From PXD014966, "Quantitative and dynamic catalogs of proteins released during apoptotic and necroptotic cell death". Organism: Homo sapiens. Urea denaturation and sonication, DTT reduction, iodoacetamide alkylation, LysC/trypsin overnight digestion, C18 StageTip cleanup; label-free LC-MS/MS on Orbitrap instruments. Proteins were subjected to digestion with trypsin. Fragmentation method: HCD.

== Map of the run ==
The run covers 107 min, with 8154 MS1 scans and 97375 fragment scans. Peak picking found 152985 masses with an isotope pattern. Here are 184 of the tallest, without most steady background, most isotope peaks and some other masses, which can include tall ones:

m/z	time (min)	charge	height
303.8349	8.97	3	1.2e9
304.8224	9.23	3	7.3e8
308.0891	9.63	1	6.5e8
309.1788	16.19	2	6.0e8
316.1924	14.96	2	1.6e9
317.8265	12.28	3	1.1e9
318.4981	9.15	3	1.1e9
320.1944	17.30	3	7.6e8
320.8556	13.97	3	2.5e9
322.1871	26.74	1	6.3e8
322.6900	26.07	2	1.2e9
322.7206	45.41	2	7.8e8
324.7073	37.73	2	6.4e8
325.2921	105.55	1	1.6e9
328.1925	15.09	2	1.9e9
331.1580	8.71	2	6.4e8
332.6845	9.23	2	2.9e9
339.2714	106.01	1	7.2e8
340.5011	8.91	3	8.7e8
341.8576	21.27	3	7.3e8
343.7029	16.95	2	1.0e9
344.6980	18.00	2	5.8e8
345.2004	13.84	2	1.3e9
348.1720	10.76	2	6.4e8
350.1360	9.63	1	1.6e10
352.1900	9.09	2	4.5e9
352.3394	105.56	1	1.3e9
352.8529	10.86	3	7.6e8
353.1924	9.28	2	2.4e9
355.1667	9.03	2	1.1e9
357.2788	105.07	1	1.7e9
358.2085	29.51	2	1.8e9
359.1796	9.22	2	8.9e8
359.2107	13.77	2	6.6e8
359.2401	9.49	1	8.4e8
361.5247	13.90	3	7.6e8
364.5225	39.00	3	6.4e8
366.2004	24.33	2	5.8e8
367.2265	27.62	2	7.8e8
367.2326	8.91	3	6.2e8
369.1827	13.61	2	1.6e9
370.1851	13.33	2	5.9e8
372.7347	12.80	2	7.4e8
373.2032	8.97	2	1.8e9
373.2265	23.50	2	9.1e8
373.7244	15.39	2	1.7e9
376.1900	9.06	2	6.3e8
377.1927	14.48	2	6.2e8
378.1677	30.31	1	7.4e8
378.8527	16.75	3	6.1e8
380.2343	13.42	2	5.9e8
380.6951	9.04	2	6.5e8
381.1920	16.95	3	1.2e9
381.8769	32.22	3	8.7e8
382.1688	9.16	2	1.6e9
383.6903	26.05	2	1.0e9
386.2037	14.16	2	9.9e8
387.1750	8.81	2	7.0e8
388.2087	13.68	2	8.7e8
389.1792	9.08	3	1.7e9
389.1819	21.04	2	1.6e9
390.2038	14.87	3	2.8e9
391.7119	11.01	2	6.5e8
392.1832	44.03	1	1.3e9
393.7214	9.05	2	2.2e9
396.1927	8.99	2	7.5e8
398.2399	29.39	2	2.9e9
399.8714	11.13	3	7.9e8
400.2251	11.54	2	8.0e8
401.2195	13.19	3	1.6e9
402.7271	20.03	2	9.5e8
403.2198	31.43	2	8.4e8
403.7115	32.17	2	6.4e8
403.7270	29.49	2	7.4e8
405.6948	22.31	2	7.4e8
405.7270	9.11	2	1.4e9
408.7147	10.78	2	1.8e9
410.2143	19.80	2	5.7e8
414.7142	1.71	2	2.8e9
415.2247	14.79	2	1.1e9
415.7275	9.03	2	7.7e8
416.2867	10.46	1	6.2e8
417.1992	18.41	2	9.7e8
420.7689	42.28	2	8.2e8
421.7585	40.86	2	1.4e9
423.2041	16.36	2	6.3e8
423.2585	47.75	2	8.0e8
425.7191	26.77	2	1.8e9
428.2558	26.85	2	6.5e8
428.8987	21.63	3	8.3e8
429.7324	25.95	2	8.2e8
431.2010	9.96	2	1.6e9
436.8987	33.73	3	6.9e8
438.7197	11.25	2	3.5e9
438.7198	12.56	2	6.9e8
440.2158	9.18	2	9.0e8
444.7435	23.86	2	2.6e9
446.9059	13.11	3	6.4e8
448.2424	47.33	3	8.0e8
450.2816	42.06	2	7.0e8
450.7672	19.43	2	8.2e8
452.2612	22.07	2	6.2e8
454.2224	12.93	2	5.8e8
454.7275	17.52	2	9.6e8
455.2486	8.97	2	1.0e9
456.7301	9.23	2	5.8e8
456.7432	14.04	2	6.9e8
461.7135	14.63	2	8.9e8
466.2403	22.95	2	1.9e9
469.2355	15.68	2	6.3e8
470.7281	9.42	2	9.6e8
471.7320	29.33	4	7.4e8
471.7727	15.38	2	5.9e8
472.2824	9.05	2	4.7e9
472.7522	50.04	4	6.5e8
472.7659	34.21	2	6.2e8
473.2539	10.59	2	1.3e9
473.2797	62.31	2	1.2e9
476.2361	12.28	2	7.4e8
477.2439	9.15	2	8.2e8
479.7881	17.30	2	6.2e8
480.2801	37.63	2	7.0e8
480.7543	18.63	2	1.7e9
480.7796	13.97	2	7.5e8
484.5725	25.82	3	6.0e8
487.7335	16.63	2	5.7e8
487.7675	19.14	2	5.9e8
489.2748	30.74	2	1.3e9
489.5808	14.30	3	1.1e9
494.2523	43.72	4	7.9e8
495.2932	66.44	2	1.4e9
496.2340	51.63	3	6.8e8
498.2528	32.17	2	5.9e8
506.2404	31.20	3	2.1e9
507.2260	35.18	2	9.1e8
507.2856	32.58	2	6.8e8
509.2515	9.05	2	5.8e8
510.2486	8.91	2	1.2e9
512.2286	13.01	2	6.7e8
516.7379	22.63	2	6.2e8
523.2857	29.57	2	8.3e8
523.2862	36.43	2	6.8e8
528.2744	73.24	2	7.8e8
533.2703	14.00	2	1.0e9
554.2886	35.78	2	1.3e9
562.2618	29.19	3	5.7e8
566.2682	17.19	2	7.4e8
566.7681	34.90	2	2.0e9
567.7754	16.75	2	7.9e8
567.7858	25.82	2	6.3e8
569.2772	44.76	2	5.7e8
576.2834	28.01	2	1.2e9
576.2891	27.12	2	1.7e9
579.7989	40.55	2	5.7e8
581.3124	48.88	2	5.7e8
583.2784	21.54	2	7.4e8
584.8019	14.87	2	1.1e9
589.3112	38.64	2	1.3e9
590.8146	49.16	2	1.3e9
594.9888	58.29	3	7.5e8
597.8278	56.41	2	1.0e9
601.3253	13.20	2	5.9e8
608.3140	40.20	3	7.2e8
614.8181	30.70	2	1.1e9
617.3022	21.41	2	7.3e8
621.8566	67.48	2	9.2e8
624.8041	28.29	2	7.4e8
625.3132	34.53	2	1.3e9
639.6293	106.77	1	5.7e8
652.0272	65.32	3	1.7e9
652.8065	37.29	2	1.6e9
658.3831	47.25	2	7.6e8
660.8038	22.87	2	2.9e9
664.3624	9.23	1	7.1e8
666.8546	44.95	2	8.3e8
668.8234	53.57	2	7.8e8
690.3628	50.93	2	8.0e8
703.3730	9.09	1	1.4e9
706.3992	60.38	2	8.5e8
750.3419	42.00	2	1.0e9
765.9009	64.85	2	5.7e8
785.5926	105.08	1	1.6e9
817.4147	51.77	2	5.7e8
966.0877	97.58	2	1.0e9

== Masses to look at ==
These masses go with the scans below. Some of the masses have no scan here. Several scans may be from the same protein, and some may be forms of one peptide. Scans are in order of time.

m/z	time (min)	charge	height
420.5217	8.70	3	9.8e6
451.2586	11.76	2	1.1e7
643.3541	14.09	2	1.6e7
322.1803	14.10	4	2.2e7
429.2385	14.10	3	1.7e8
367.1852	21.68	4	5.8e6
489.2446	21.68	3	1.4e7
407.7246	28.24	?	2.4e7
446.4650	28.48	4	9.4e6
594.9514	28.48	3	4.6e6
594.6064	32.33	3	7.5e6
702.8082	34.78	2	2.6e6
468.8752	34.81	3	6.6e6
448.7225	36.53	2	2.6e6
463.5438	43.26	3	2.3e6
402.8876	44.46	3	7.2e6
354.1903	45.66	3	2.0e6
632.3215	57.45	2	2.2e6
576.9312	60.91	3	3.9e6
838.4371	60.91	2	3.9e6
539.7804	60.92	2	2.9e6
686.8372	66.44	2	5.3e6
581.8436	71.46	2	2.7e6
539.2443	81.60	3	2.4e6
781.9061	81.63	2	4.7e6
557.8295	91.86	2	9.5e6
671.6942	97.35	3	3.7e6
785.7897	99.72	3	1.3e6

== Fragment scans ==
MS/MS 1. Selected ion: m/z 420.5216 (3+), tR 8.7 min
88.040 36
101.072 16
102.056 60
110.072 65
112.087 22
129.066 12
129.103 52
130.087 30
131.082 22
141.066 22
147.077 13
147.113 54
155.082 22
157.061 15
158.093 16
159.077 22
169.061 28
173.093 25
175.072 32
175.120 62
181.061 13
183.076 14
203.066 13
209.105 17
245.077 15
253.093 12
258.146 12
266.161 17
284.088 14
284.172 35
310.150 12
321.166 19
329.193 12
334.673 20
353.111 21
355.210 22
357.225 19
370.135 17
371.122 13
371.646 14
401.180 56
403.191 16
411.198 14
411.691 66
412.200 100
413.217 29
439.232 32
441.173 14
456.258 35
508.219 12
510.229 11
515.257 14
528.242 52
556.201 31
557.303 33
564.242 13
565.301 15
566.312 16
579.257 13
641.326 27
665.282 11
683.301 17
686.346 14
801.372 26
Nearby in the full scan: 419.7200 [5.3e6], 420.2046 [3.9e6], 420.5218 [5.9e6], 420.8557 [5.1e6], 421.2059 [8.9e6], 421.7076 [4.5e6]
Fragment annotation: 147.11 [y1] | 284.17 [y2] | 355.21 [y3] | 456.26 [y4] | 557.30 [y5] | 686.35 [y6] | 801.37 [y7] | 129.10 [y1-H2O] | 130.09 [y1-NH3] | 266.16 [y2-H2O] | 439.23 [y4-NH3] | 334.67 [y6-H2O(2+)] | 169.06 [b2-NH3] | 284.09 [b3-NH3] | 370.14 [b4-H2O] | 371.12 [b4-NH3] | 441.17 [b5-H2O] | 556.20 [b6-H2O] | 101.07 [a1] | 158.09 [a2] | 310.15 [TAH internal] | 411.20 [TTAH internal] | 88.04 [immonium D] | 102.06 [immonium E] | 110.07 [immonium H]
Putative peptide: QGDSADETTAHK, 99%

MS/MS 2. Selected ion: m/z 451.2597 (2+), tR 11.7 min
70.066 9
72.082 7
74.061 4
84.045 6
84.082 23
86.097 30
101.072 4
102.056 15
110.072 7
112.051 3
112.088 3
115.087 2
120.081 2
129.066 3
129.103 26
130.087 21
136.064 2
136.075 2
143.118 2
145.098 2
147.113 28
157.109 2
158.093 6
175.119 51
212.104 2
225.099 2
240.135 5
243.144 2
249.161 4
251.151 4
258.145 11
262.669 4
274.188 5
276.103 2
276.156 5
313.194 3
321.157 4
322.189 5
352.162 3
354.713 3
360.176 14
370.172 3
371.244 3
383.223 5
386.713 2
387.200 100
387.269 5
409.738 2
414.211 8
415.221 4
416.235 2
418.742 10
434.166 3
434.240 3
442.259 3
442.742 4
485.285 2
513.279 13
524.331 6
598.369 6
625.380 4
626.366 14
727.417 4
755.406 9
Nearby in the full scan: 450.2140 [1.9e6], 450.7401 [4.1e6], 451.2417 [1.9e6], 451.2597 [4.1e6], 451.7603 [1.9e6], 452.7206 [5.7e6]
Fragment annotation: 147.11 [y1] | 276.16 [y2] | 414.21 [b3] | 513.28 [b4] | 626.37 [b5] | 755.41 [b6] | 129.10 [y1-H2O] | 130.09 [y1-NH3] | 258.15 [y2-H2O] | 485.29 [a4] | 598.37 [a5] | 727.42 [a6] | 442.26 [precursor-H2O(2+)] | 442.74 [precursor-NH3(2+)] | 72.08 [immonium V] | 84.05 [immonium E-H2O] | 84.08 [immonium K-NH3] | 86.10 [immonium L/I] | 101.07 [immonium Q] | 102.06 [immonium E] | 112.09 [immonium R-NH3]
Putative peptide: RQEVLEK, 95%

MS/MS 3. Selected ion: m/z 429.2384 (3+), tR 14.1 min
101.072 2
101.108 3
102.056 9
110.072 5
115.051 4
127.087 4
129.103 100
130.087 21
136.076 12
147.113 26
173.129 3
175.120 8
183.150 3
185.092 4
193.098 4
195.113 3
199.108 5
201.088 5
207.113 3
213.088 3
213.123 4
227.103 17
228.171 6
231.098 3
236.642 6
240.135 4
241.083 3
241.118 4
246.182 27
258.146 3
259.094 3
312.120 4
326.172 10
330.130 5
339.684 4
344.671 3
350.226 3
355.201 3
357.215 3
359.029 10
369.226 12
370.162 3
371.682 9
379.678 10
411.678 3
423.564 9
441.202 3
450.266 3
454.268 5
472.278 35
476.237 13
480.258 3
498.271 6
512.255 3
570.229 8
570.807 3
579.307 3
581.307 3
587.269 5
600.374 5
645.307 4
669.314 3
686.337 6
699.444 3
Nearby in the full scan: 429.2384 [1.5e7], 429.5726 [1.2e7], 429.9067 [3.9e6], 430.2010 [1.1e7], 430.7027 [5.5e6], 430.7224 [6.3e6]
Fragment annotation: 147.11 [y1] | 246.18 [y2] | 472.28 [y4] | 236.64 [y4(2+)] | 600.37 [y5] | 699.44 [y6] | 350.23 [y6(2+)] | 450.27 [y8(2+)] | 579.31 [y10(2+)] | 258.15 [b2] | 587.27 [b5] | 686.34 [b6] | 129.10 [y1-H2O] | 130.09 [y1-NH3] | 228.17 [y2-H2O] | 357.22 [y3-H2O] | 454.27 [y4-H2O] | 240.14 [b2-H2O] | 241.12 [b2-NH3] | 370.16 [b3-NH3] | 185.09 [b3-H2O(2+)] | 441.20 [b4-NH3] | 669.31 [b6-NH3] | 512.26 [b9-NH3(2+)] | 101.11 [a1] | 423.56 [precursor-NH3(3+)] | 312.12 [EEA-H2O internal] | 326.17 [PEV internal] | 330.13 [EEA internal] | 355.20 [KPE internal] | 102.06 [immonium E]
Putative peptide: KEEAEVKPEVK, 99%

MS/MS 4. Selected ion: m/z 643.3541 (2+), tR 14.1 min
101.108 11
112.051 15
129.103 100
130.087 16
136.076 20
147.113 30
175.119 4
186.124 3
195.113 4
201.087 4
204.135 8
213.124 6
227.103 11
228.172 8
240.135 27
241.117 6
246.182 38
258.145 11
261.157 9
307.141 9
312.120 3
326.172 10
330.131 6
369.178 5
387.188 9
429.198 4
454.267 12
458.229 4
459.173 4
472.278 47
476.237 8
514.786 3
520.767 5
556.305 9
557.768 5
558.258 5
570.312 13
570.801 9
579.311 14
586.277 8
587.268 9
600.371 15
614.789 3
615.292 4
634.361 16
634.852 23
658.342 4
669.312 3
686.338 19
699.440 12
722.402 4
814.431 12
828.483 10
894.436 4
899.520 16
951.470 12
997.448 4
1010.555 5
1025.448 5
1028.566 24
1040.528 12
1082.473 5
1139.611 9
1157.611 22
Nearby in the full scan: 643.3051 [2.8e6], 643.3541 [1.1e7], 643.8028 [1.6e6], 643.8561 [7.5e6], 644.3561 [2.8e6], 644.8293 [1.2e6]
The same neutral mass as scan 3, at another charge and at about the same time. Recurring here: scan 3's b5, b6, y1, y2, y4, y5, y6 and y10(2+).
Fragment annotation: 147.11 [y1] | 246.18 [y2] | 472.28 [y4] | 600.37 [y5] | 699.44 [y6] | 828.48 [y7] | 899.52 [y8] | 1028.57 [y9] | 514.79 [y9(2+)] | 1157.61 [y10] | 579.31 [y10(2+)] | 258.15 [b2] | 387.19 [b3] | 458.23 [b4] | 587.27 [b5] | 686.34 [b6] | 814.43 [b7] | 1040.53 [b9] | 520.77 [b9(2+)] | 129.10 [y1-H2O] | 130.09 [y1-NH3] | 228.17 [y2-H2O] | 454.27 [y4-H2O] | 1010.56 [y9-H2O] | 240.14 [b2-H2O] | 241.12 [b2-NH3] | 369.18 [b3-H2O] | 669.31 [b6-NH3] | 101.11 [a1] | 658.34 [a6] | 201.09 [EA internal] | 227.10 [PE internal] | 312.12 [EEA-H2O internal] | 326.17 [PEV internal] | 330.13 [EEA internal] | 429.20 [EAEV internal] | 459.17 [EEAE internal]
Putative peptide: KEEAEVKPEVK, 99%

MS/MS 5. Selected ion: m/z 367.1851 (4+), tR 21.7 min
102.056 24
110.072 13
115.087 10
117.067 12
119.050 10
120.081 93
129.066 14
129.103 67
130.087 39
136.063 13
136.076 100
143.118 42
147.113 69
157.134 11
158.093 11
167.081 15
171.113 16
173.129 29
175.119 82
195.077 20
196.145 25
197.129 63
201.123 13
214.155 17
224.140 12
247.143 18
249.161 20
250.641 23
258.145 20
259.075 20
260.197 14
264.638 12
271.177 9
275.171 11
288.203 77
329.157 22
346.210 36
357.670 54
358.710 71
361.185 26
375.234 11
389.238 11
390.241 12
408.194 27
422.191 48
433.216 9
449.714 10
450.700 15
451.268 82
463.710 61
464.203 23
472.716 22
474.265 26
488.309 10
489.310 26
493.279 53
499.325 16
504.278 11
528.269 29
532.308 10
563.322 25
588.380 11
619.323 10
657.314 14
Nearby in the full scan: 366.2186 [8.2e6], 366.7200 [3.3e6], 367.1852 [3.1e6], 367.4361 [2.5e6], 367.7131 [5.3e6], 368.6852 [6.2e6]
Fragment annotation: 175.12 [y1] | 288.20 [y2] | 451.27 [y3] | 528.27 [b4] | 264.64 [b4(2+)] | 657.31 [b5] | 329.16 [b5(2+)] | 357.67 [b6(2+)] | 422.19 [b7(2+)] | 472.72 [b8(2+)] | 158.09 [y1-NH3] | 271.18 [y2-NH3] | 463.71 [b8-H2O(2+)] | 464.20 [b8-NH3(2+)] | 102.06 [immonium E] | 110.07 [immonium H] | 120.08 [immonium F] | 136.08 [immonium Y]
Putative peptide: FRSHEGETAYIR, 99%

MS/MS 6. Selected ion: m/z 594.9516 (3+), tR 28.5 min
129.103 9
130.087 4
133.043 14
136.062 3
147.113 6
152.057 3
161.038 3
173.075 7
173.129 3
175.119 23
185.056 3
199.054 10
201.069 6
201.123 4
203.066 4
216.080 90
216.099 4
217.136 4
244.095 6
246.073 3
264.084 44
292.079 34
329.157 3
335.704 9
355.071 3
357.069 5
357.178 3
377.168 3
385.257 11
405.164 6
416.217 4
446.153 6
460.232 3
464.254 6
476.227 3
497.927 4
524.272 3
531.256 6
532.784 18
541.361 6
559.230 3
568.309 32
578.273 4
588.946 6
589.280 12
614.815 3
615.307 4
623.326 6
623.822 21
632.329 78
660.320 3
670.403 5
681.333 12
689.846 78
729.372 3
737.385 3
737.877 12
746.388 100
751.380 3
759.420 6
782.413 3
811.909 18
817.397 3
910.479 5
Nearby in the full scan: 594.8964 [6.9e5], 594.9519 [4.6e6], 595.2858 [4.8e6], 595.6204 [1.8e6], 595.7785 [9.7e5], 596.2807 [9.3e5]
Fragment annotation: 175.12 [y1] | 385.26 [y3] | 541.36 [y4] | 670.40 [y5] | 335.70 [y5(2+)] | 464.25 [y7(2+)] | 532.78 [y8(2+)] | 568.31 [y9(2+)] | 632.33 [y10(2+)] | 689.85 [y11(2+)] | 460.23 [y11(3+)] | 746.39 [y12(2+)] | 497.93 [y12(3+)] | 811.91 [y13(2+)] | 292.08 [b2] | 405.16 [b3] | 782.41 [y6-NH3] | 910.48 [y7-NH3] | 524.27 [y8-NH3(2+)] | 623.33 [y10-H2O(2+)] | 623.82 [y10-NH3(2+)] | 681.33 [y11-NH3(2+)] | 737.39 [y12-H2O(2+)] | 737.88 [y12-NH3(2+)] | 133.04 [a1] | 264.08 [a2] | 377.17 [a3] | 588.95 [precursor-H2O(3+)] | 589.28 [precursor-NH3(3+)] | 216.10 [DQ-CO internal] | 244.10 [DQ internal] | 357.18 [IDQ internal]
Putative peptide: C(cam)MIDQAHQEERPIR, 99%

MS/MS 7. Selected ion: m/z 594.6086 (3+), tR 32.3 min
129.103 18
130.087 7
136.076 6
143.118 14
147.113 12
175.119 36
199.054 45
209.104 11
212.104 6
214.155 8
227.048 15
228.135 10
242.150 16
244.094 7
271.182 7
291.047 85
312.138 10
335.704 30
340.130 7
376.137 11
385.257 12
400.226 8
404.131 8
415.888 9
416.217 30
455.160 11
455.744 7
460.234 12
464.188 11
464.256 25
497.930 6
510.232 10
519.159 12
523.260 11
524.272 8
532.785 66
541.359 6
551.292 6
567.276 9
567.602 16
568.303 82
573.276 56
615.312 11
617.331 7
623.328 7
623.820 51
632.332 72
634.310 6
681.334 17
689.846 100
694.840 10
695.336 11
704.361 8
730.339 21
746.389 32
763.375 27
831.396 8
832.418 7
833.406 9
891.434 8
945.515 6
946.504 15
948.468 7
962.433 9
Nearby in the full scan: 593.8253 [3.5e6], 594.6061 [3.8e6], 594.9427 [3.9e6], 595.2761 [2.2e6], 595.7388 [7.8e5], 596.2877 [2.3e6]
Compared with scan 6, the neutral mass is about 1.03 Da lighter. Shared peaks include scan 6's y7(2+), y8(2+), y9(2+), y10(2+), y11(2+), y11(3+), y12(2+) and y12(3+). Shifted by that mass: that scan's b2 to 291.05, b3 to 404.13.
Fragment annotation: 175.12 [y1] | 385.26 [y3] | 541.36 [y4] | 271.18 [y4(2+)] | 335.70 [y5(2+)] | 400.23 [y6(2+)] | 464.26 [y7(2+)] | 532.79 [y8(2+)] | 568.30 [y9(2+)] | 632.33 [y10(2+)] | 689.85 [y11(2+)] | 460.23 [y11(3+)] | 746.39 [y12(2+)] | 497.93 [y12(3+)] | 291.05 [b2] | 404.13 [b3] | 519.16 [b4] | 455.74 [y7-NH3(2+)] | 524.27 [y8-NH3(2+)] | 623.33 [y10-H2O(2+)] | 623.82 [y10-NH3(2+)] | 681.33 [y11-NH3(2+)] | 227.05 [b2-CH4SO] | 340.13 [b3-CH4SO] | 455.16 [b4-CH4SO] | 376.14 [a3] | 573.28 [precursor-CH4SO(3+)] | 209.10 [AH internal] | 244.09 [DQ internal]
Putative peptide: C(pyrocam)M(ox)IDQAHQEERPIR, 90%

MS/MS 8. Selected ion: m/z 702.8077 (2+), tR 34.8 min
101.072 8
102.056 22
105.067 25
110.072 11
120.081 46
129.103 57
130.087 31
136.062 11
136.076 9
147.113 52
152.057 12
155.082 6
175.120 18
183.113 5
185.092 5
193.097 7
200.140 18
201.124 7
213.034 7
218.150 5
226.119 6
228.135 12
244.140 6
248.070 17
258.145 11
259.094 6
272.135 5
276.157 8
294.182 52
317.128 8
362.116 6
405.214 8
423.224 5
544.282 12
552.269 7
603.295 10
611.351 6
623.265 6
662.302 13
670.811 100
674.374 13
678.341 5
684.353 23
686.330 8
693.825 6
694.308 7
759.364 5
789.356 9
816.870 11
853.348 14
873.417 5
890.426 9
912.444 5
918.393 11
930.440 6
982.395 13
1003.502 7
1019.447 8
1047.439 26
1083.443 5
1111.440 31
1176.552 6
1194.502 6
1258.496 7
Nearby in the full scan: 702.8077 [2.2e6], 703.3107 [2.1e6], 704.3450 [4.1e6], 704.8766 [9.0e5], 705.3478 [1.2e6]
Fragment annotation: 147.11 [y1] | 294.18 [y2] | 423.22 [y3] | 552.27 [y4] | 272.14 [b2] | 623.27 [b5] | 853.35 [b7] | 982.40 [b8] | 1111.44 [b9] | 1258.50 [b10] | 129.10 [y1-H2O] | 130.09 [y1-NH3] | 405.21 [y3-H2O] | 789.36 [b7-CH4SO] | 918.39 [b8-CH4SO] | 1047.44 [b9-CH4SO] | 1194.50 [b10-CH4SO] | 244.14 [a2] | 1083.44 [a9] | 670.81 [precursor-CH4SO(2+)] | 102.06 [immonium E] | 120.08 [immonium F]
Putative peptide: RDM(ox)GFTEEEFK, 99%

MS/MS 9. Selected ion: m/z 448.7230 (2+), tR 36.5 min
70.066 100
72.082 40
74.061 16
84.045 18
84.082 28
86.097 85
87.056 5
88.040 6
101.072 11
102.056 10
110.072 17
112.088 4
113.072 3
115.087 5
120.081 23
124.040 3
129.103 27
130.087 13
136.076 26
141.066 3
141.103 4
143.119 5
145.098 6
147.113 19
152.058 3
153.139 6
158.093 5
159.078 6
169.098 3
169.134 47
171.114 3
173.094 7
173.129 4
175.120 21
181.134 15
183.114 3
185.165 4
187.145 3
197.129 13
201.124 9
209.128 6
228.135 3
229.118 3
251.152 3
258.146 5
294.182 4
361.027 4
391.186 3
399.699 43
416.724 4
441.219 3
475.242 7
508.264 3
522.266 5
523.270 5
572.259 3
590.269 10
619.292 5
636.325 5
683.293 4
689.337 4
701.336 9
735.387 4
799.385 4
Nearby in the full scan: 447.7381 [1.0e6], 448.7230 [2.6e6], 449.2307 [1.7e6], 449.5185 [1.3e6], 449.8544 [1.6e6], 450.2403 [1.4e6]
Fragment annotation: 147.11 [y1] | 294.18 [y2] | 441.22 [y3] | 572.26 [y4] | 799.39 [y6] | 197.13 [b2] | 129.10 [y1-H2O] | 130.09 [y1-NH3] | 508.26 [y4-CH4SO] | 683.29 [y5-NH3] | 735.39 [y6-CH4SO] | 169.13 [a2] | 416.72 [precursor-CH4SO(2+)] | 70.07 [immonium P] | 72.08 [immonium V] | 84.05 [immonium Q-NH3] | 84.08 [immonium K-NH3] | 101.07 [immonium Q] | 120.08 [immonium F]
Putative peptide: PVQMM(ox)FK, 80% or PVQM(ox)MFK, 15%
These differ only in where the modification sits.

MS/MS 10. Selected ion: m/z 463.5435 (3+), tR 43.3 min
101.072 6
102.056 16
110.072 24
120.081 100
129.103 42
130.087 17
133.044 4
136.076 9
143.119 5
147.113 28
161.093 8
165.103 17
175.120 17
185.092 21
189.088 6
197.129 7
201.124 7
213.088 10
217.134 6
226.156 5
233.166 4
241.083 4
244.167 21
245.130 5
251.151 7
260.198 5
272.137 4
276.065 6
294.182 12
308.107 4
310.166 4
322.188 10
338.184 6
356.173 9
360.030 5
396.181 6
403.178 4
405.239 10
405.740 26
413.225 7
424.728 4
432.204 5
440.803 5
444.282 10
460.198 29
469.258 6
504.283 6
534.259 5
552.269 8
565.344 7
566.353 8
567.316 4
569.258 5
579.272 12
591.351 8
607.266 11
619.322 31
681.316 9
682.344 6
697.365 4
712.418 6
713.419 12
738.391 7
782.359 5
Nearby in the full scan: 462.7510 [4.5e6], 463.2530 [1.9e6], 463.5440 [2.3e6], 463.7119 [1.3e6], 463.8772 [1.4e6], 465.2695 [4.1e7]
Relative to scan 8, the neutral mass is about 15.99 Da lighter. Recurring here: scan 8's b2, y1, y2 and y4. Shifted by that mass: that scan's b5 to 607.27.
Fragment annotation: 147.11 [y1] | 294.18 [y2] | 552.27 [y4] | 681.32 [y5] | 782.36 [y6] | 272.14 [b2] | 403.18 [b3] | 460.20 [b4] | 607.27 [b5] | 129.10 [y1-H2O] | 130.09 [y1-NH3] | 534.26 [y4-H2O] | 432.20 [a4] | 579.27 [a5] | 102.06 [immonium E] | 120.08 [immonium F]
Putative peptide: RDMGFTEEEFK, 99%

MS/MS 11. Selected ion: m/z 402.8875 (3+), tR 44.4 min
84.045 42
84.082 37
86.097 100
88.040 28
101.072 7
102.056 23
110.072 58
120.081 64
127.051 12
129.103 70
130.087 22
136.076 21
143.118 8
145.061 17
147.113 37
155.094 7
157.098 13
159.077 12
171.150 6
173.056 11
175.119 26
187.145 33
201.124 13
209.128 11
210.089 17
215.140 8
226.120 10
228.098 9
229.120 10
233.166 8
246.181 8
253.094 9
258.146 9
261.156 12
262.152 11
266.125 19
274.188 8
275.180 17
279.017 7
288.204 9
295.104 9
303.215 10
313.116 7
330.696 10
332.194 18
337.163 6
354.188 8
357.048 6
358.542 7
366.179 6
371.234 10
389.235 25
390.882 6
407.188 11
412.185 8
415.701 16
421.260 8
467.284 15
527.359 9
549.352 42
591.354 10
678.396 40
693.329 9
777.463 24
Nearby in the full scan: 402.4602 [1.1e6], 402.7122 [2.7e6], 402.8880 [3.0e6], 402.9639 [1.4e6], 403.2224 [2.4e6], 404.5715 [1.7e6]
Fragment annotation: 147.11 [y1] | 303.22 [y2] | 549.35 [y4] | 275.18 [y4(2+)] | 678.40 [y5] | 777.46 [y6] | 389.24 [y6(2+)] | 467.28 [y8(2+)] | 173.06 [b2] | 129.10 [y1-H2O] | 130.09 [y1-NH3] | 330.70 [y5-H2O(2+)] | 313.12 [b4-H2O] | 412.19 [b5-H2O] | 88.04 [a1] | 145.06 [a2] | 258.15 [TGV internal] | 84.05 [immonium E-H2O] | 84.08 [immonium K-NH3] | 102.06 [immonium E] | 120.08 [immonium F]
Putative peptide: DGTGVVEFVRK, 99%

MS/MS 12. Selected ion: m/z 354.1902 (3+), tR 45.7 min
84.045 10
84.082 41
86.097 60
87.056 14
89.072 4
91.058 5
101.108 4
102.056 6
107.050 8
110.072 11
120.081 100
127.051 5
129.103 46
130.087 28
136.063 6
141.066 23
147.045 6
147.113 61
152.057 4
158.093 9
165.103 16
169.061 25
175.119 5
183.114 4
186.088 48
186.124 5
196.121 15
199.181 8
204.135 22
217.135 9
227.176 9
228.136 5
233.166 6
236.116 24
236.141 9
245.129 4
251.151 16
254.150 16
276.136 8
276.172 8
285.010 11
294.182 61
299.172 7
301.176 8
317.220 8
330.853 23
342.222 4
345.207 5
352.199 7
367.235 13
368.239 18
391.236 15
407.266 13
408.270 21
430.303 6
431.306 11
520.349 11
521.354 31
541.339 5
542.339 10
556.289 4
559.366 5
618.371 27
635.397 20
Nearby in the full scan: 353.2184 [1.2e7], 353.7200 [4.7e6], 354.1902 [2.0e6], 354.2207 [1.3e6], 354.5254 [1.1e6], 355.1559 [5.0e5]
Fragment annotation: 147.11 [y1] | 294.18 [y2] | 391.24 [y3] | 196.12 [y3(2+)] | 251.15 [b2] | 352.20 [b3] | 556.29 [b5] | 129.10 [y1-H2O] | 130.09 [y1-NH3] | 276.17 [y2-H2O] | 84.08 [immonium K-NH3] | 86.10 [immonium L/I] | 87.06 [immonium N] | 101.11 [immonium K] | 110.07 [immonium H] | 120.08 [immonium F]
Putative peptide: LHTFGNPFK, 99%

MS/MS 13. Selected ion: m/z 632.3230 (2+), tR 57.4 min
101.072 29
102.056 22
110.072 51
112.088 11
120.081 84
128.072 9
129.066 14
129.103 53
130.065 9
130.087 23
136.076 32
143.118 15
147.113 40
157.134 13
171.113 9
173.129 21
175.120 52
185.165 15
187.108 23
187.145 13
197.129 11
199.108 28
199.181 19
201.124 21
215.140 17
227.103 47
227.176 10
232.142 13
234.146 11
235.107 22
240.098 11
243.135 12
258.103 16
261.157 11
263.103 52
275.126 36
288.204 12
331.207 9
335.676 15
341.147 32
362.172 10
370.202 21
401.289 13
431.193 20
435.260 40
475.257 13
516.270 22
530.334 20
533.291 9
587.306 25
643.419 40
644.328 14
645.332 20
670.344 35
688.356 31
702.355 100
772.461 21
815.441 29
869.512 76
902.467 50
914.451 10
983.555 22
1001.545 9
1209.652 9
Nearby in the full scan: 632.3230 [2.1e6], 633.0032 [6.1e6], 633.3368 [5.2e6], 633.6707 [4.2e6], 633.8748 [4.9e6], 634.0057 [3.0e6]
Fragment annotation: no assignments
Putative peptide: no reliable match
A peptide near this m/z would explain some peaks: HHLGAATPENPEIELLR/3 at m/z 633.00, with 175.12 [y1] | 275.13 [b2] | 288.20 [y2] | 401.29 [y3] | 516.27 [b5] | 530.33 [y4] | 587.31 [b6] | 688.36 [b7] | 772.46 [y6] | 869.51 [y7] | 914.45 [b9] | 983.56 [y8] | 1209.65 [y10]

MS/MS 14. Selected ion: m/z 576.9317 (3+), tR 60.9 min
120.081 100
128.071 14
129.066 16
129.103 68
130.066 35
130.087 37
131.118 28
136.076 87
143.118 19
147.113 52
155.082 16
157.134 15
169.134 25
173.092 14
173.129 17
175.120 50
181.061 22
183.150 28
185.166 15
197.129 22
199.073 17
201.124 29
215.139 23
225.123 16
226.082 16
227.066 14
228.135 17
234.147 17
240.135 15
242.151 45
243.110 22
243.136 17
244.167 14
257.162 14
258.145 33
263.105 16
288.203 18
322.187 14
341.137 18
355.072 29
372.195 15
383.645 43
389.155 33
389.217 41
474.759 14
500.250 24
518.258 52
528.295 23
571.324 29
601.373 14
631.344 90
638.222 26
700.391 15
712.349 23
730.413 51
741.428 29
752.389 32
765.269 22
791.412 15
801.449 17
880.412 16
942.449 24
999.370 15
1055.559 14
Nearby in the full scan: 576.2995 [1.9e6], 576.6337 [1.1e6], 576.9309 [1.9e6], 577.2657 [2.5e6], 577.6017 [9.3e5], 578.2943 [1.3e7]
Fragment annotation: 147.11 [y1] | 389.22 [y3] | 518.26 [y4] | 631.34 [y5] | 730.41 [y6] | 801.45 [y7] | 242.15 [b2] | 765.27 [b6] | 999.37 [b8] | 129.10 [y1-H2O] | 130.09 [y1-NH3] | 257.16 [y2-H2O] | 258.15 [y2-NH3] | 500.25 [y4-H2O] | 225.12 [b2-NH3] | 136.08 [immonium Y]
Putative peptide: LQLDNQYAVLENQK with an iron(III) ion in place of three protons (+52.911 Da) (unlocalised), 90%

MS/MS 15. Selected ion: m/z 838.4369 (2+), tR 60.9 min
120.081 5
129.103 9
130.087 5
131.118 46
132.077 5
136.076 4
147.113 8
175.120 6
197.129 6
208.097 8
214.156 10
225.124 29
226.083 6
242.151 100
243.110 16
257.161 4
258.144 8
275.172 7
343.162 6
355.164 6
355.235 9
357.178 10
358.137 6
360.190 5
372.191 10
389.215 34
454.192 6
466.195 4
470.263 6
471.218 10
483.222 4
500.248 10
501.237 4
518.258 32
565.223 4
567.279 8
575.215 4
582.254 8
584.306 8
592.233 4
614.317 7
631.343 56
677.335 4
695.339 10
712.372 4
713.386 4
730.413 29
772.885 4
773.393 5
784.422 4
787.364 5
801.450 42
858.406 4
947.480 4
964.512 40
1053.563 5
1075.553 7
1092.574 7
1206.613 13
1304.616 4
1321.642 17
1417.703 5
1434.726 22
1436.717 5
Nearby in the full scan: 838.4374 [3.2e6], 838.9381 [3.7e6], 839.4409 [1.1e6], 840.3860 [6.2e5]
Compared with scan 14, this peptide measures about 52.91 Da lighter. The peaks in common include scan 14's b2, y1, y3, y4, y5, y6 and y7.
Fragment annotation: 147.11 [y1] | 275.17 [y2] | 389.22 [y3] | 518.26 [y4] | 631.34 [y5] | 730.41 [y6] | 801.45 [y7] | 964.51 [y8] | 1092.57 [y9] | 1206.61 [y10] | 1321.64 [y11] | 1434.73 [y12] | 242.15 [b2] | 355.24 [b3] | 470.26 [b4] | 584.31 [b5] | 129.10 [y1-H2O] | 130.09 [y1-NH3] | 257.16 [y2-H2O] | 258.14 [y2-NH3] | 372.19 [y3-NH3] | 500.25 [y4-H2O] | 501.24 [y4-NH3] | 614.32 [y5-NH3] | 713.39 [y6-NH3] | 784.42 [y7-NH3] | 947.48 [y8-NH3] | 1075.55 [y9-NH3] | 1304.62 [y11-NH3] | 1417.70 [y12-NH3] | 772.89 [y13-H2O(2+)] | 225.12 [b2-NH3] | 567.28 [b5-NH3] | 695.34 [b6-NH3] | 858.41 [b7-NH3] | 214.16 [a2] | 243.11 [NQ internal] | 343.16 [LDN internal] | 357.18 [QLD internal] | 358.14 [DNQ internal] | 471.22 [QLDN internal] | 136.08 [immonium Y] | 773.39 [y13-H2O(2+) 13C]
Putative peptide: LQLDNQYAVLENQK, 99%

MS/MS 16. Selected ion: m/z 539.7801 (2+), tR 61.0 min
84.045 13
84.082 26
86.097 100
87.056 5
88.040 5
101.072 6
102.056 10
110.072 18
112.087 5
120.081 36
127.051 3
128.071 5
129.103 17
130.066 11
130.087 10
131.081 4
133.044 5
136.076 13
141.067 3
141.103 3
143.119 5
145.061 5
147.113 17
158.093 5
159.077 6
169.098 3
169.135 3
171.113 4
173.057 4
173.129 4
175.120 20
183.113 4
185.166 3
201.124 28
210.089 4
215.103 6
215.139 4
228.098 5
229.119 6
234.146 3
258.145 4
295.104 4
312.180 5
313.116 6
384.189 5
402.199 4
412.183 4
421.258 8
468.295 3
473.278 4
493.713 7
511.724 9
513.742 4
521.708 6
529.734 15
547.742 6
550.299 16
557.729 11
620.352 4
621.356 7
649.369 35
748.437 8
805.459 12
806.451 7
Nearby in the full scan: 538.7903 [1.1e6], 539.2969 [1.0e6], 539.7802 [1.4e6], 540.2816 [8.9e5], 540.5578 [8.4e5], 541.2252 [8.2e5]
Relative to scan 11, this peptide measures about 128.10 Da lighter. Recurring here: scan 11's b2. Shifted by that mass: that scan's y2 to 175.12 (y1 here), y4 to 421.26 (y3 here), y5 to 550.30 (y4 here), y6 to 649.37 (y5 here).
Fragment annotation: 175.12 [y1] | 421.26 [y3] | 550.30 [y4] | 649.37 [y5] | 748.44 [y6] | 805.46 [y7] | 173.06 [b2] | 158.09 [y1-NH3] | 313.12 [b4-H2O] | 412.18 [b5-H2O] | 88.04 [a1] | 145.06 [a2] | 258.15 [TGV internal] | 84.05 [immonium E-H2O] | 102.06 [immonium E] | 112.09 [immonium R-NH3] | 120.08 [immonium F]
Putative peptide: DGTGVVEFVR, 99%

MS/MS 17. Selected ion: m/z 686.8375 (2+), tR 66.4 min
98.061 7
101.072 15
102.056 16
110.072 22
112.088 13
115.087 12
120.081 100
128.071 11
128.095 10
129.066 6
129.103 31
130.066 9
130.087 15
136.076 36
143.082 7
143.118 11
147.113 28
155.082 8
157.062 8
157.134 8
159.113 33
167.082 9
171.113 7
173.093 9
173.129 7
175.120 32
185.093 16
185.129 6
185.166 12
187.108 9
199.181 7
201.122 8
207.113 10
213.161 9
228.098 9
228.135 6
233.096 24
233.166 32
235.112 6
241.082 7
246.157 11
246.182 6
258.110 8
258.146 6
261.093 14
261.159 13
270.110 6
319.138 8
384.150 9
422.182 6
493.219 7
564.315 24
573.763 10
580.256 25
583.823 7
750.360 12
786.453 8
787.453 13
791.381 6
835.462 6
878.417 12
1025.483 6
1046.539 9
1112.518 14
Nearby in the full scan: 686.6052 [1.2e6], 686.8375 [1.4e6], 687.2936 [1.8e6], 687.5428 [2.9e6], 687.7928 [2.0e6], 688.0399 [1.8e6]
Fragment annotation: 147.11 [y1] | 791.38 [y7] | 878.42 [y8] | 1025.48 [y9] | 1112.52 [y10] | 261.16 [b2] | 129.10 [y1-H2O] | 130.09 [y1-NH3] | 258.15 [y2-H2O] | 233.17 [a2] | 102.06 [immonium E] | 120.08 [immonium F]
Putative peptide: IFSFSADSELEK, 90%

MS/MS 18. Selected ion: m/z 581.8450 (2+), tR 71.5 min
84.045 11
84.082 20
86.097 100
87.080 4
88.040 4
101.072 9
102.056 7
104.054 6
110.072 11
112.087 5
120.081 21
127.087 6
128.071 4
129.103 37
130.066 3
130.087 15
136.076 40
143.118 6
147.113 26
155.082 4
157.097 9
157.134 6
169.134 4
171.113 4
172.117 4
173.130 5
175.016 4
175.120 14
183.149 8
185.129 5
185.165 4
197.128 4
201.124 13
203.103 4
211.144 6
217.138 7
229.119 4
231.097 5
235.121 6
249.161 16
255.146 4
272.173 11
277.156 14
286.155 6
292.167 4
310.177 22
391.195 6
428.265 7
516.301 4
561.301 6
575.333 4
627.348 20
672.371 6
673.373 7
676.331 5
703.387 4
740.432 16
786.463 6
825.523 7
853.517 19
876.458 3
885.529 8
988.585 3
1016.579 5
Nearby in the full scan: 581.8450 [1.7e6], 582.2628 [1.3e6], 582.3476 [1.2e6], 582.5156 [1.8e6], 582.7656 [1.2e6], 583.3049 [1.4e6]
Fragment annotation: 147.11 [y1] | 310.18 [y2] | 286.16 [b2] | 627.35 [b5] | 740.43 [b6] | 853.52 [b7] | 1016.58 [b8] | 129.10 [y1-H2O] | 130.09 [y1-NH3] | 292.17 [y2-H2O] | 825.52 [a7] | 988.59 [a8] | 201.12 [LD-CO internal] | 229.12 [LD internal] | 249.16 [LY-CO internal] | 277.16 [LY internal] | 84.05 [immonium E-H2O] | 84.08 [immonium K-NH3] | 86.10 [immonium L/I] | 88.04 [immonium D] | 102.06 [immonium E] | 112.09 [immonium R-NH3] | 136.08 [immonium Y]
Putative peptide: RELLDLLYK, 99%

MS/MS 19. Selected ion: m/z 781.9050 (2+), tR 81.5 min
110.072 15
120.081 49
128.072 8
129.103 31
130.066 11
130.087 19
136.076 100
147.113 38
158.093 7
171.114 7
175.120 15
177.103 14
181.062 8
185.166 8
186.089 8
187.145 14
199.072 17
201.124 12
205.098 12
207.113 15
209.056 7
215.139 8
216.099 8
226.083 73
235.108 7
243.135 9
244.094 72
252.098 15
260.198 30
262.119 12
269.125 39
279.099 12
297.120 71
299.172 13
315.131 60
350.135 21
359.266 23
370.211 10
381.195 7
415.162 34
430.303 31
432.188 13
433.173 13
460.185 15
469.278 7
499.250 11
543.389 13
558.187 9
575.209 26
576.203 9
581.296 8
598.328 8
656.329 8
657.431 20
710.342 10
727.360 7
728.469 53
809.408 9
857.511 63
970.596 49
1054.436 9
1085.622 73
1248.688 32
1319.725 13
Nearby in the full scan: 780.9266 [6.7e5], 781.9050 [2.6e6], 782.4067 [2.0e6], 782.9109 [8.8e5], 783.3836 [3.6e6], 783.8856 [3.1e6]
Fragment annotation: 147.11 [y1] | 260.20 [y2] | 359.27 [y3] | 430.30 [y4] | 543.39 [y5] | 657.43 [y6] | 728.47 [y7] | 857.51 [y8] | 970.60 [y9] | 1085.62 [y10] | 1248.69 [y11] | 1319.73 [y12] | 244.09 [b2] | 315.13 [b3] | 129.10 [y1-H2O] | 130.09 [y1-NH3] | 226.08 [b2-H2O] | 297.12 [b3-H2O] | 460.19 [b4-H2O] | 575.21 [b5-H2O] | 216.10 [a2] | 158.09 [NA-CO internal] | 171.11 [AV internal] | 186.09 [NA internal] | 207.11 [AY-CO internal] | 215.14 [LE-CO internal] | 235.11 [AY internal] | 243.14 [LE internal] | 279.10 [YD internal] | 299.17 [ANL internal] | 350.14 [AYD internal] | 370.21 [ANLA internal] | 136.08 [immonium Y]
Putative peptide: ENAYDLEANLAVLK, 99%

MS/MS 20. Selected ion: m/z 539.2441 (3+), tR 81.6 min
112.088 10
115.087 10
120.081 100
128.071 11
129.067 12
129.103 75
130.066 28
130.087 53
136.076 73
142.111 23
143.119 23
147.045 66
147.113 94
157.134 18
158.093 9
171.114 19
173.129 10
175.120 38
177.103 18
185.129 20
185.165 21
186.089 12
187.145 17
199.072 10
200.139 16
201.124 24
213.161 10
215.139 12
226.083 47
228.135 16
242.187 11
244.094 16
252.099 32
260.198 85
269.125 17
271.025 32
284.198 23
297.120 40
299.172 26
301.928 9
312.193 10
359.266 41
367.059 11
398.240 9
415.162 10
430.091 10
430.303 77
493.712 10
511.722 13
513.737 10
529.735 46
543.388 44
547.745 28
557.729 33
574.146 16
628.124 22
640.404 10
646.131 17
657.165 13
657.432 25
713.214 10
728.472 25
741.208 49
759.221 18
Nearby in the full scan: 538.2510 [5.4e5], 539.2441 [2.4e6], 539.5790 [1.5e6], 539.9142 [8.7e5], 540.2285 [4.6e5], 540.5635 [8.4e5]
Compared with scan 19, this peptide measures about 52.92 Da heavier. The peaks in common include that scan's b2, y1, y2, y3, y4, y5, y6 and y7.
Fragment annotation: 147.11 [y1] | 260.20 [y2] | 359.27 [y3] | 430.30 [y4] | 543.39 [y5] | 657.43 [y6] | 728.47 [y7] | 244.09 [b2] | 646.13 [b5] | 759.22 [b6] | 129.10 [y1-H2O] | 130.09 [y1-NH3] | 242.19 [y2-H2O] | 640.40 [y6-NH3] | 226.08 [b2-H2O] | 297.12 [b3-H2O] | 628.12 [b5-H2O] | 741.21 [b6-H2O] | 143.12 [AV-CO internal] | 157.13 [LA-CO internal] | 158.09 [NA-CO internal] | 171.11 [AV internal] | 185.13 [LA internal] | 185.17 [VL-CO internal] | 186.09 [NA internal] | 200.14 [NL-CO internal] | 213.16 [VL internal] | 228.14 [NL internal] | 284.20 [LAV internal] | 299.17 [ANL internal] | 398.24 [NLAV internal] | 136.08 [immonium Y]
Putative peptide: ENAYDLEANLAVLK with an iron(III) ion in place of three protons (+52.911 Da) (unlocalised), 90%

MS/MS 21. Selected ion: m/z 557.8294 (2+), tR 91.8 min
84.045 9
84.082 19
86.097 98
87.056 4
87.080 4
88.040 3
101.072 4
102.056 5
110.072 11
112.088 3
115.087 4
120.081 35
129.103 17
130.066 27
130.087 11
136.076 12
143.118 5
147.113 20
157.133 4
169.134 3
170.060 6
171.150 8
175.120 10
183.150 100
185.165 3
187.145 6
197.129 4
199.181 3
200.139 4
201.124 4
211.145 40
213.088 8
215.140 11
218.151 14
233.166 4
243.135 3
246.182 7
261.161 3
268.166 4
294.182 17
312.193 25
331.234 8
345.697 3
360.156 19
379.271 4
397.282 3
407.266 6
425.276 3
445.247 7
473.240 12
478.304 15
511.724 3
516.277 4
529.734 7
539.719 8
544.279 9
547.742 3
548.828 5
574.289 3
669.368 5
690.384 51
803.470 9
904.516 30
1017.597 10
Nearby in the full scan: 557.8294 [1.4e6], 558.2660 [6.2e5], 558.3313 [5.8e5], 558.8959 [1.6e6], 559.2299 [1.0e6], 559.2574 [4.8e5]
Fragment annotation: 147.11 [y1] | 218.15 [y2] | 331.23 [y3] | 478.30 [y4] | 690.38 [y6] | 345.70 [y6(2+)] | 803.47 [y7] | 904.52 [y8] | 1017.60 [y9] | 211.15 [b2] | 312.19 [b3] | 425.28 [b4] | 129.10 [y1-H2O] | 130.09 [y1-NH3] | 200.14 [y2-H2O] | 201.12 [y2-NH3] | 294.18 [b3-H2O] | 407.27 [b4-H2O] | 183.15 [a2] | 397.28 [a4] | 548.83 [precursor-H2O(2+)] | 187.15 [LT-CO internal] | 197.13 [LT-H2O internal] | 213.09 [PD internal] | 215.14 [LT internal] | 233.17 [FL-CO internal] | 261.16 [FL internal] | 360.16 [PDF internal] | 473.24 [LPDF internal] | 544.28 [PDFLA internal] | 84.08 [immonium K-NH3] | 86.10 [immonium L/I] | 88.04 [immonium D] | 120.08 [immonium F]
Putative peptide: PLTLPDFLAK, 99%

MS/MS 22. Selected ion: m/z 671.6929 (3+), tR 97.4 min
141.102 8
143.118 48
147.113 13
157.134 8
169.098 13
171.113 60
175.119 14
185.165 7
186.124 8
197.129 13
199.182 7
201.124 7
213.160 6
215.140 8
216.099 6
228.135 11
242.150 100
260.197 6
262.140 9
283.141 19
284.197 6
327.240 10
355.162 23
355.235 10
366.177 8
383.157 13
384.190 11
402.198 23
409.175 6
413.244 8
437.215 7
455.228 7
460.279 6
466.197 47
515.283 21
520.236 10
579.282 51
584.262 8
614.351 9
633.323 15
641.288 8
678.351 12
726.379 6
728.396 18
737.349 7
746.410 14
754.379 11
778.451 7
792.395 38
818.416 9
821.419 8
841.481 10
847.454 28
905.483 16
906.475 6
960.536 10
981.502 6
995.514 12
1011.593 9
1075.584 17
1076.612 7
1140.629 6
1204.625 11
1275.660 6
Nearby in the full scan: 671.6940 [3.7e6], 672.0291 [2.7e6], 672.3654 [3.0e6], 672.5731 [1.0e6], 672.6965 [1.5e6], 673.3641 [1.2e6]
Fragment annotation: 147.11 [y1] | 262.14 [y2] | 409.18 [y3] | 466.20 [y4] | 579.28 [y5] | 678.35 [y6] | 792.40 [y7] | 905.48 [y8] | 1075.58 [y10] | 1204.63 [y11] | 1275.66 [y12] | 171.11 [b2] | 242.15 [b3] | 355.24 [b4] | 995.51 [b11] | 402.20 [y4-CH4SO] | 515.28 [y5-CH4SO] | 614.35 [y6-CH4SO] | 728.40 [y7-CH4SO] | 841.48 [y8-CH4SO] | 1140.63 [y11-CH4SO] | 821.42 [y16-NH3(2+)] | 143.12 [a2] | 327.24 [a4] | 141.10 [PA-CO internal] | 169.10 [PA internal] | 185.17 [VI-CO internal] | 213.16 [VI internal] | 216.10 [NT internal] | 228.14 [LN internal] | 283.14 [PAN internal] | 284.20 [GLL internal] | 384.19 [PANT internal] | 413.24 [EGLL internal] | 455.23 [PANTA internal]
Putative peptide: GIALPANTAEGLLNVIGM(ox)DK, 99%

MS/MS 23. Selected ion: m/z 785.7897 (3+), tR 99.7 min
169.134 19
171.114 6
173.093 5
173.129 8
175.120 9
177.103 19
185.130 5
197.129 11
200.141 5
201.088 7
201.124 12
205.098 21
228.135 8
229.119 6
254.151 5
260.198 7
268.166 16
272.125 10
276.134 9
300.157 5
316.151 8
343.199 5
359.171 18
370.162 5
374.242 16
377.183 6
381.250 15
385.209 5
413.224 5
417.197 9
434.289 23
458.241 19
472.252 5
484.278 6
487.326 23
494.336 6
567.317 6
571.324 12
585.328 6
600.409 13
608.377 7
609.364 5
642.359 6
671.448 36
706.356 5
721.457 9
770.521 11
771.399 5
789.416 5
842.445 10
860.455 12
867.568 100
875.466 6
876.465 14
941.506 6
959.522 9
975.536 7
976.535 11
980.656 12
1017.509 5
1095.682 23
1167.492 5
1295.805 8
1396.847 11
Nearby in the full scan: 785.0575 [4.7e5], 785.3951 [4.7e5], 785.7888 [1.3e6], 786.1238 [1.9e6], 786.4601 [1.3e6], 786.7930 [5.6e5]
Fragment annotation: 260.20 [y2] | 374.24 [y3] | 487.33 [y4] | 600.41 [y5] | 671.45 [y6] | 770.52 [y7] | 867.57 [y8] | 434.29 [y8(2+)] | 980.66 [y9] | 1095.68 [y10] | 1295.81 [y12] | 1396.85 [y13] | 205.10 [b2] | 276.13 [b3] | 377.18 [b4] | 789.42 [b8] | 860.46 [b9] | 959.52 [b10] | 359.17 [b4-H2O] | 458.24 [b5-H2O] | 571.32 [b6-H2O] | 642.36 [b7-H2O] | 771.40 [b8-H2O] | 842.45 [b9-H2O] | 941.51 [b10-H2O] | 177.10 [a2] | 169.13 [PV-CO internal] | 171.11 [AV internal] | 173.09 [AT internal] | 173.13 [TV-CO internal] | 185.13 [LA internal] | 197.13 [PV internal] | 200.14 [IN-CO internal] | 201.09 [AE internal] | 201.12 [TV internal] | 228.14 [IN internal] | 229.12 [LD internal] | 268.17 [PVA internal] | 272.13 [AEA internal] | 300.16 [EAV internal] | 316.15 [SLD internal] | 381.25 [LPVA internal] | 385.21 [LAEA internal] | 417.20 [TSLD internal] | 494.34 [PVAII internal] | 608.38 [PVAIIN internal]
Putative peptide: GFATVLAEAVTSLDLPVAIINLK, 99%

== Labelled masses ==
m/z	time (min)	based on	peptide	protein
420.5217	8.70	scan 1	QGDSADETTAHK	CMTM3
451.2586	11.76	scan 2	RQEVLEK	RBM27
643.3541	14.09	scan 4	KEEAEVKPEVK	EIF3J
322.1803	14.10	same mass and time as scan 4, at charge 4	KEEAEVKPEVK	EIF3J
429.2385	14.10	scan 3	KEEAEVKPEVK	EIF3J
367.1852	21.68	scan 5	FRSHEGETAYIR	SRSF1
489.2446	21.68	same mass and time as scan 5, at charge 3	FRSHEGETAYIR	SRSF1
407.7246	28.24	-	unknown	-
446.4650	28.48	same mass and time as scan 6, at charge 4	C(cam)MIDQAHQEERPIR	EIF3K
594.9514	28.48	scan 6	C(cam)MIDQAHQEERPIR	EIF3K
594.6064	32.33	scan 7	C(pyrocam)M(ox)IDQAHQEERPIR	EIF3K
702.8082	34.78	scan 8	RDM(ox)GFTEEEFK	ADA
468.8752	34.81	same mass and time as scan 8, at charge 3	RDM(ox)GFTEEEFK	ADA
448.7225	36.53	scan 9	PVQMM(ox)FK (site uncertain)	SERPINB6
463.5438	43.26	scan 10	RDMGFTEEEFK	ADA
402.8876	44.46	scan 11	DGTGVVEFVRK	SRSF1
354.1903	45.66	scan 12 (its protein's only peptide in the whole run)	LHTFGNPFK	INTS6L (or a close relative) (rests on one peptide)
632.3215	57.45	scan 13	unknown	-
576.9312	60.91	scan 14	LQLDNQYAVLENQK, carrying an iron(III) ion in place of three protons (+52.911 Da) at an undetermined site	CDV3
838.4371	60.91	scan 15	LQLDNQYAVLENQK	CDV3
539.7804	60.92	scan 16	DGTGVVEFVR	SRSF1
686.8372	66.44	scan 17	IFSFSADSELEK	ARAP1
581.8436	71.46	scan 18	RELLDLLYK	ADA
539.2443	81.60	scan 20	ENAYDLEANLAVLK plus an iron(III) ion in place of three protons (+52.911 Da), site not determined	EIF3K
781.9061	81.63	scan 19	ENAYDLEANLAVLK	EIF3K
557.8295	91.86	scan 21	PLTLPDFLAK	ADA
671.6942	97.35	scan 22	GIALPANTAEGLLNVIGM(ox)DK	ADA
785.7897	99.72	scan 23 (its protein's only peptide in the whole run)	GFATVLAEAVTSLDLPVAIINLK	TYW1B (or a close relative) (rests on one peptide)

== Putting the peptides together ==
- Scans 5, 11 and 16: 3 peptides of Serine/arginine-rich splicing factor 1 (SRSF1, Q07955). These scans cover residues 155-165 and 180-191 of its 248 residues.
- Scans 6, 7, 19 and 20: 2 peptides of Eukaryotic translation initiation factor 3 subunit K (EIF3K, Q9UBQ5). These scans cover residues 39-52 and 87-100 of its 218 residues.
- Scans 8, 10, 18, 21 and 22: 4 peptides of Adenosine deaminase (ADA, P00813). These scans cover residues 35-64, 313-323 and 341-349 of its 363 residues.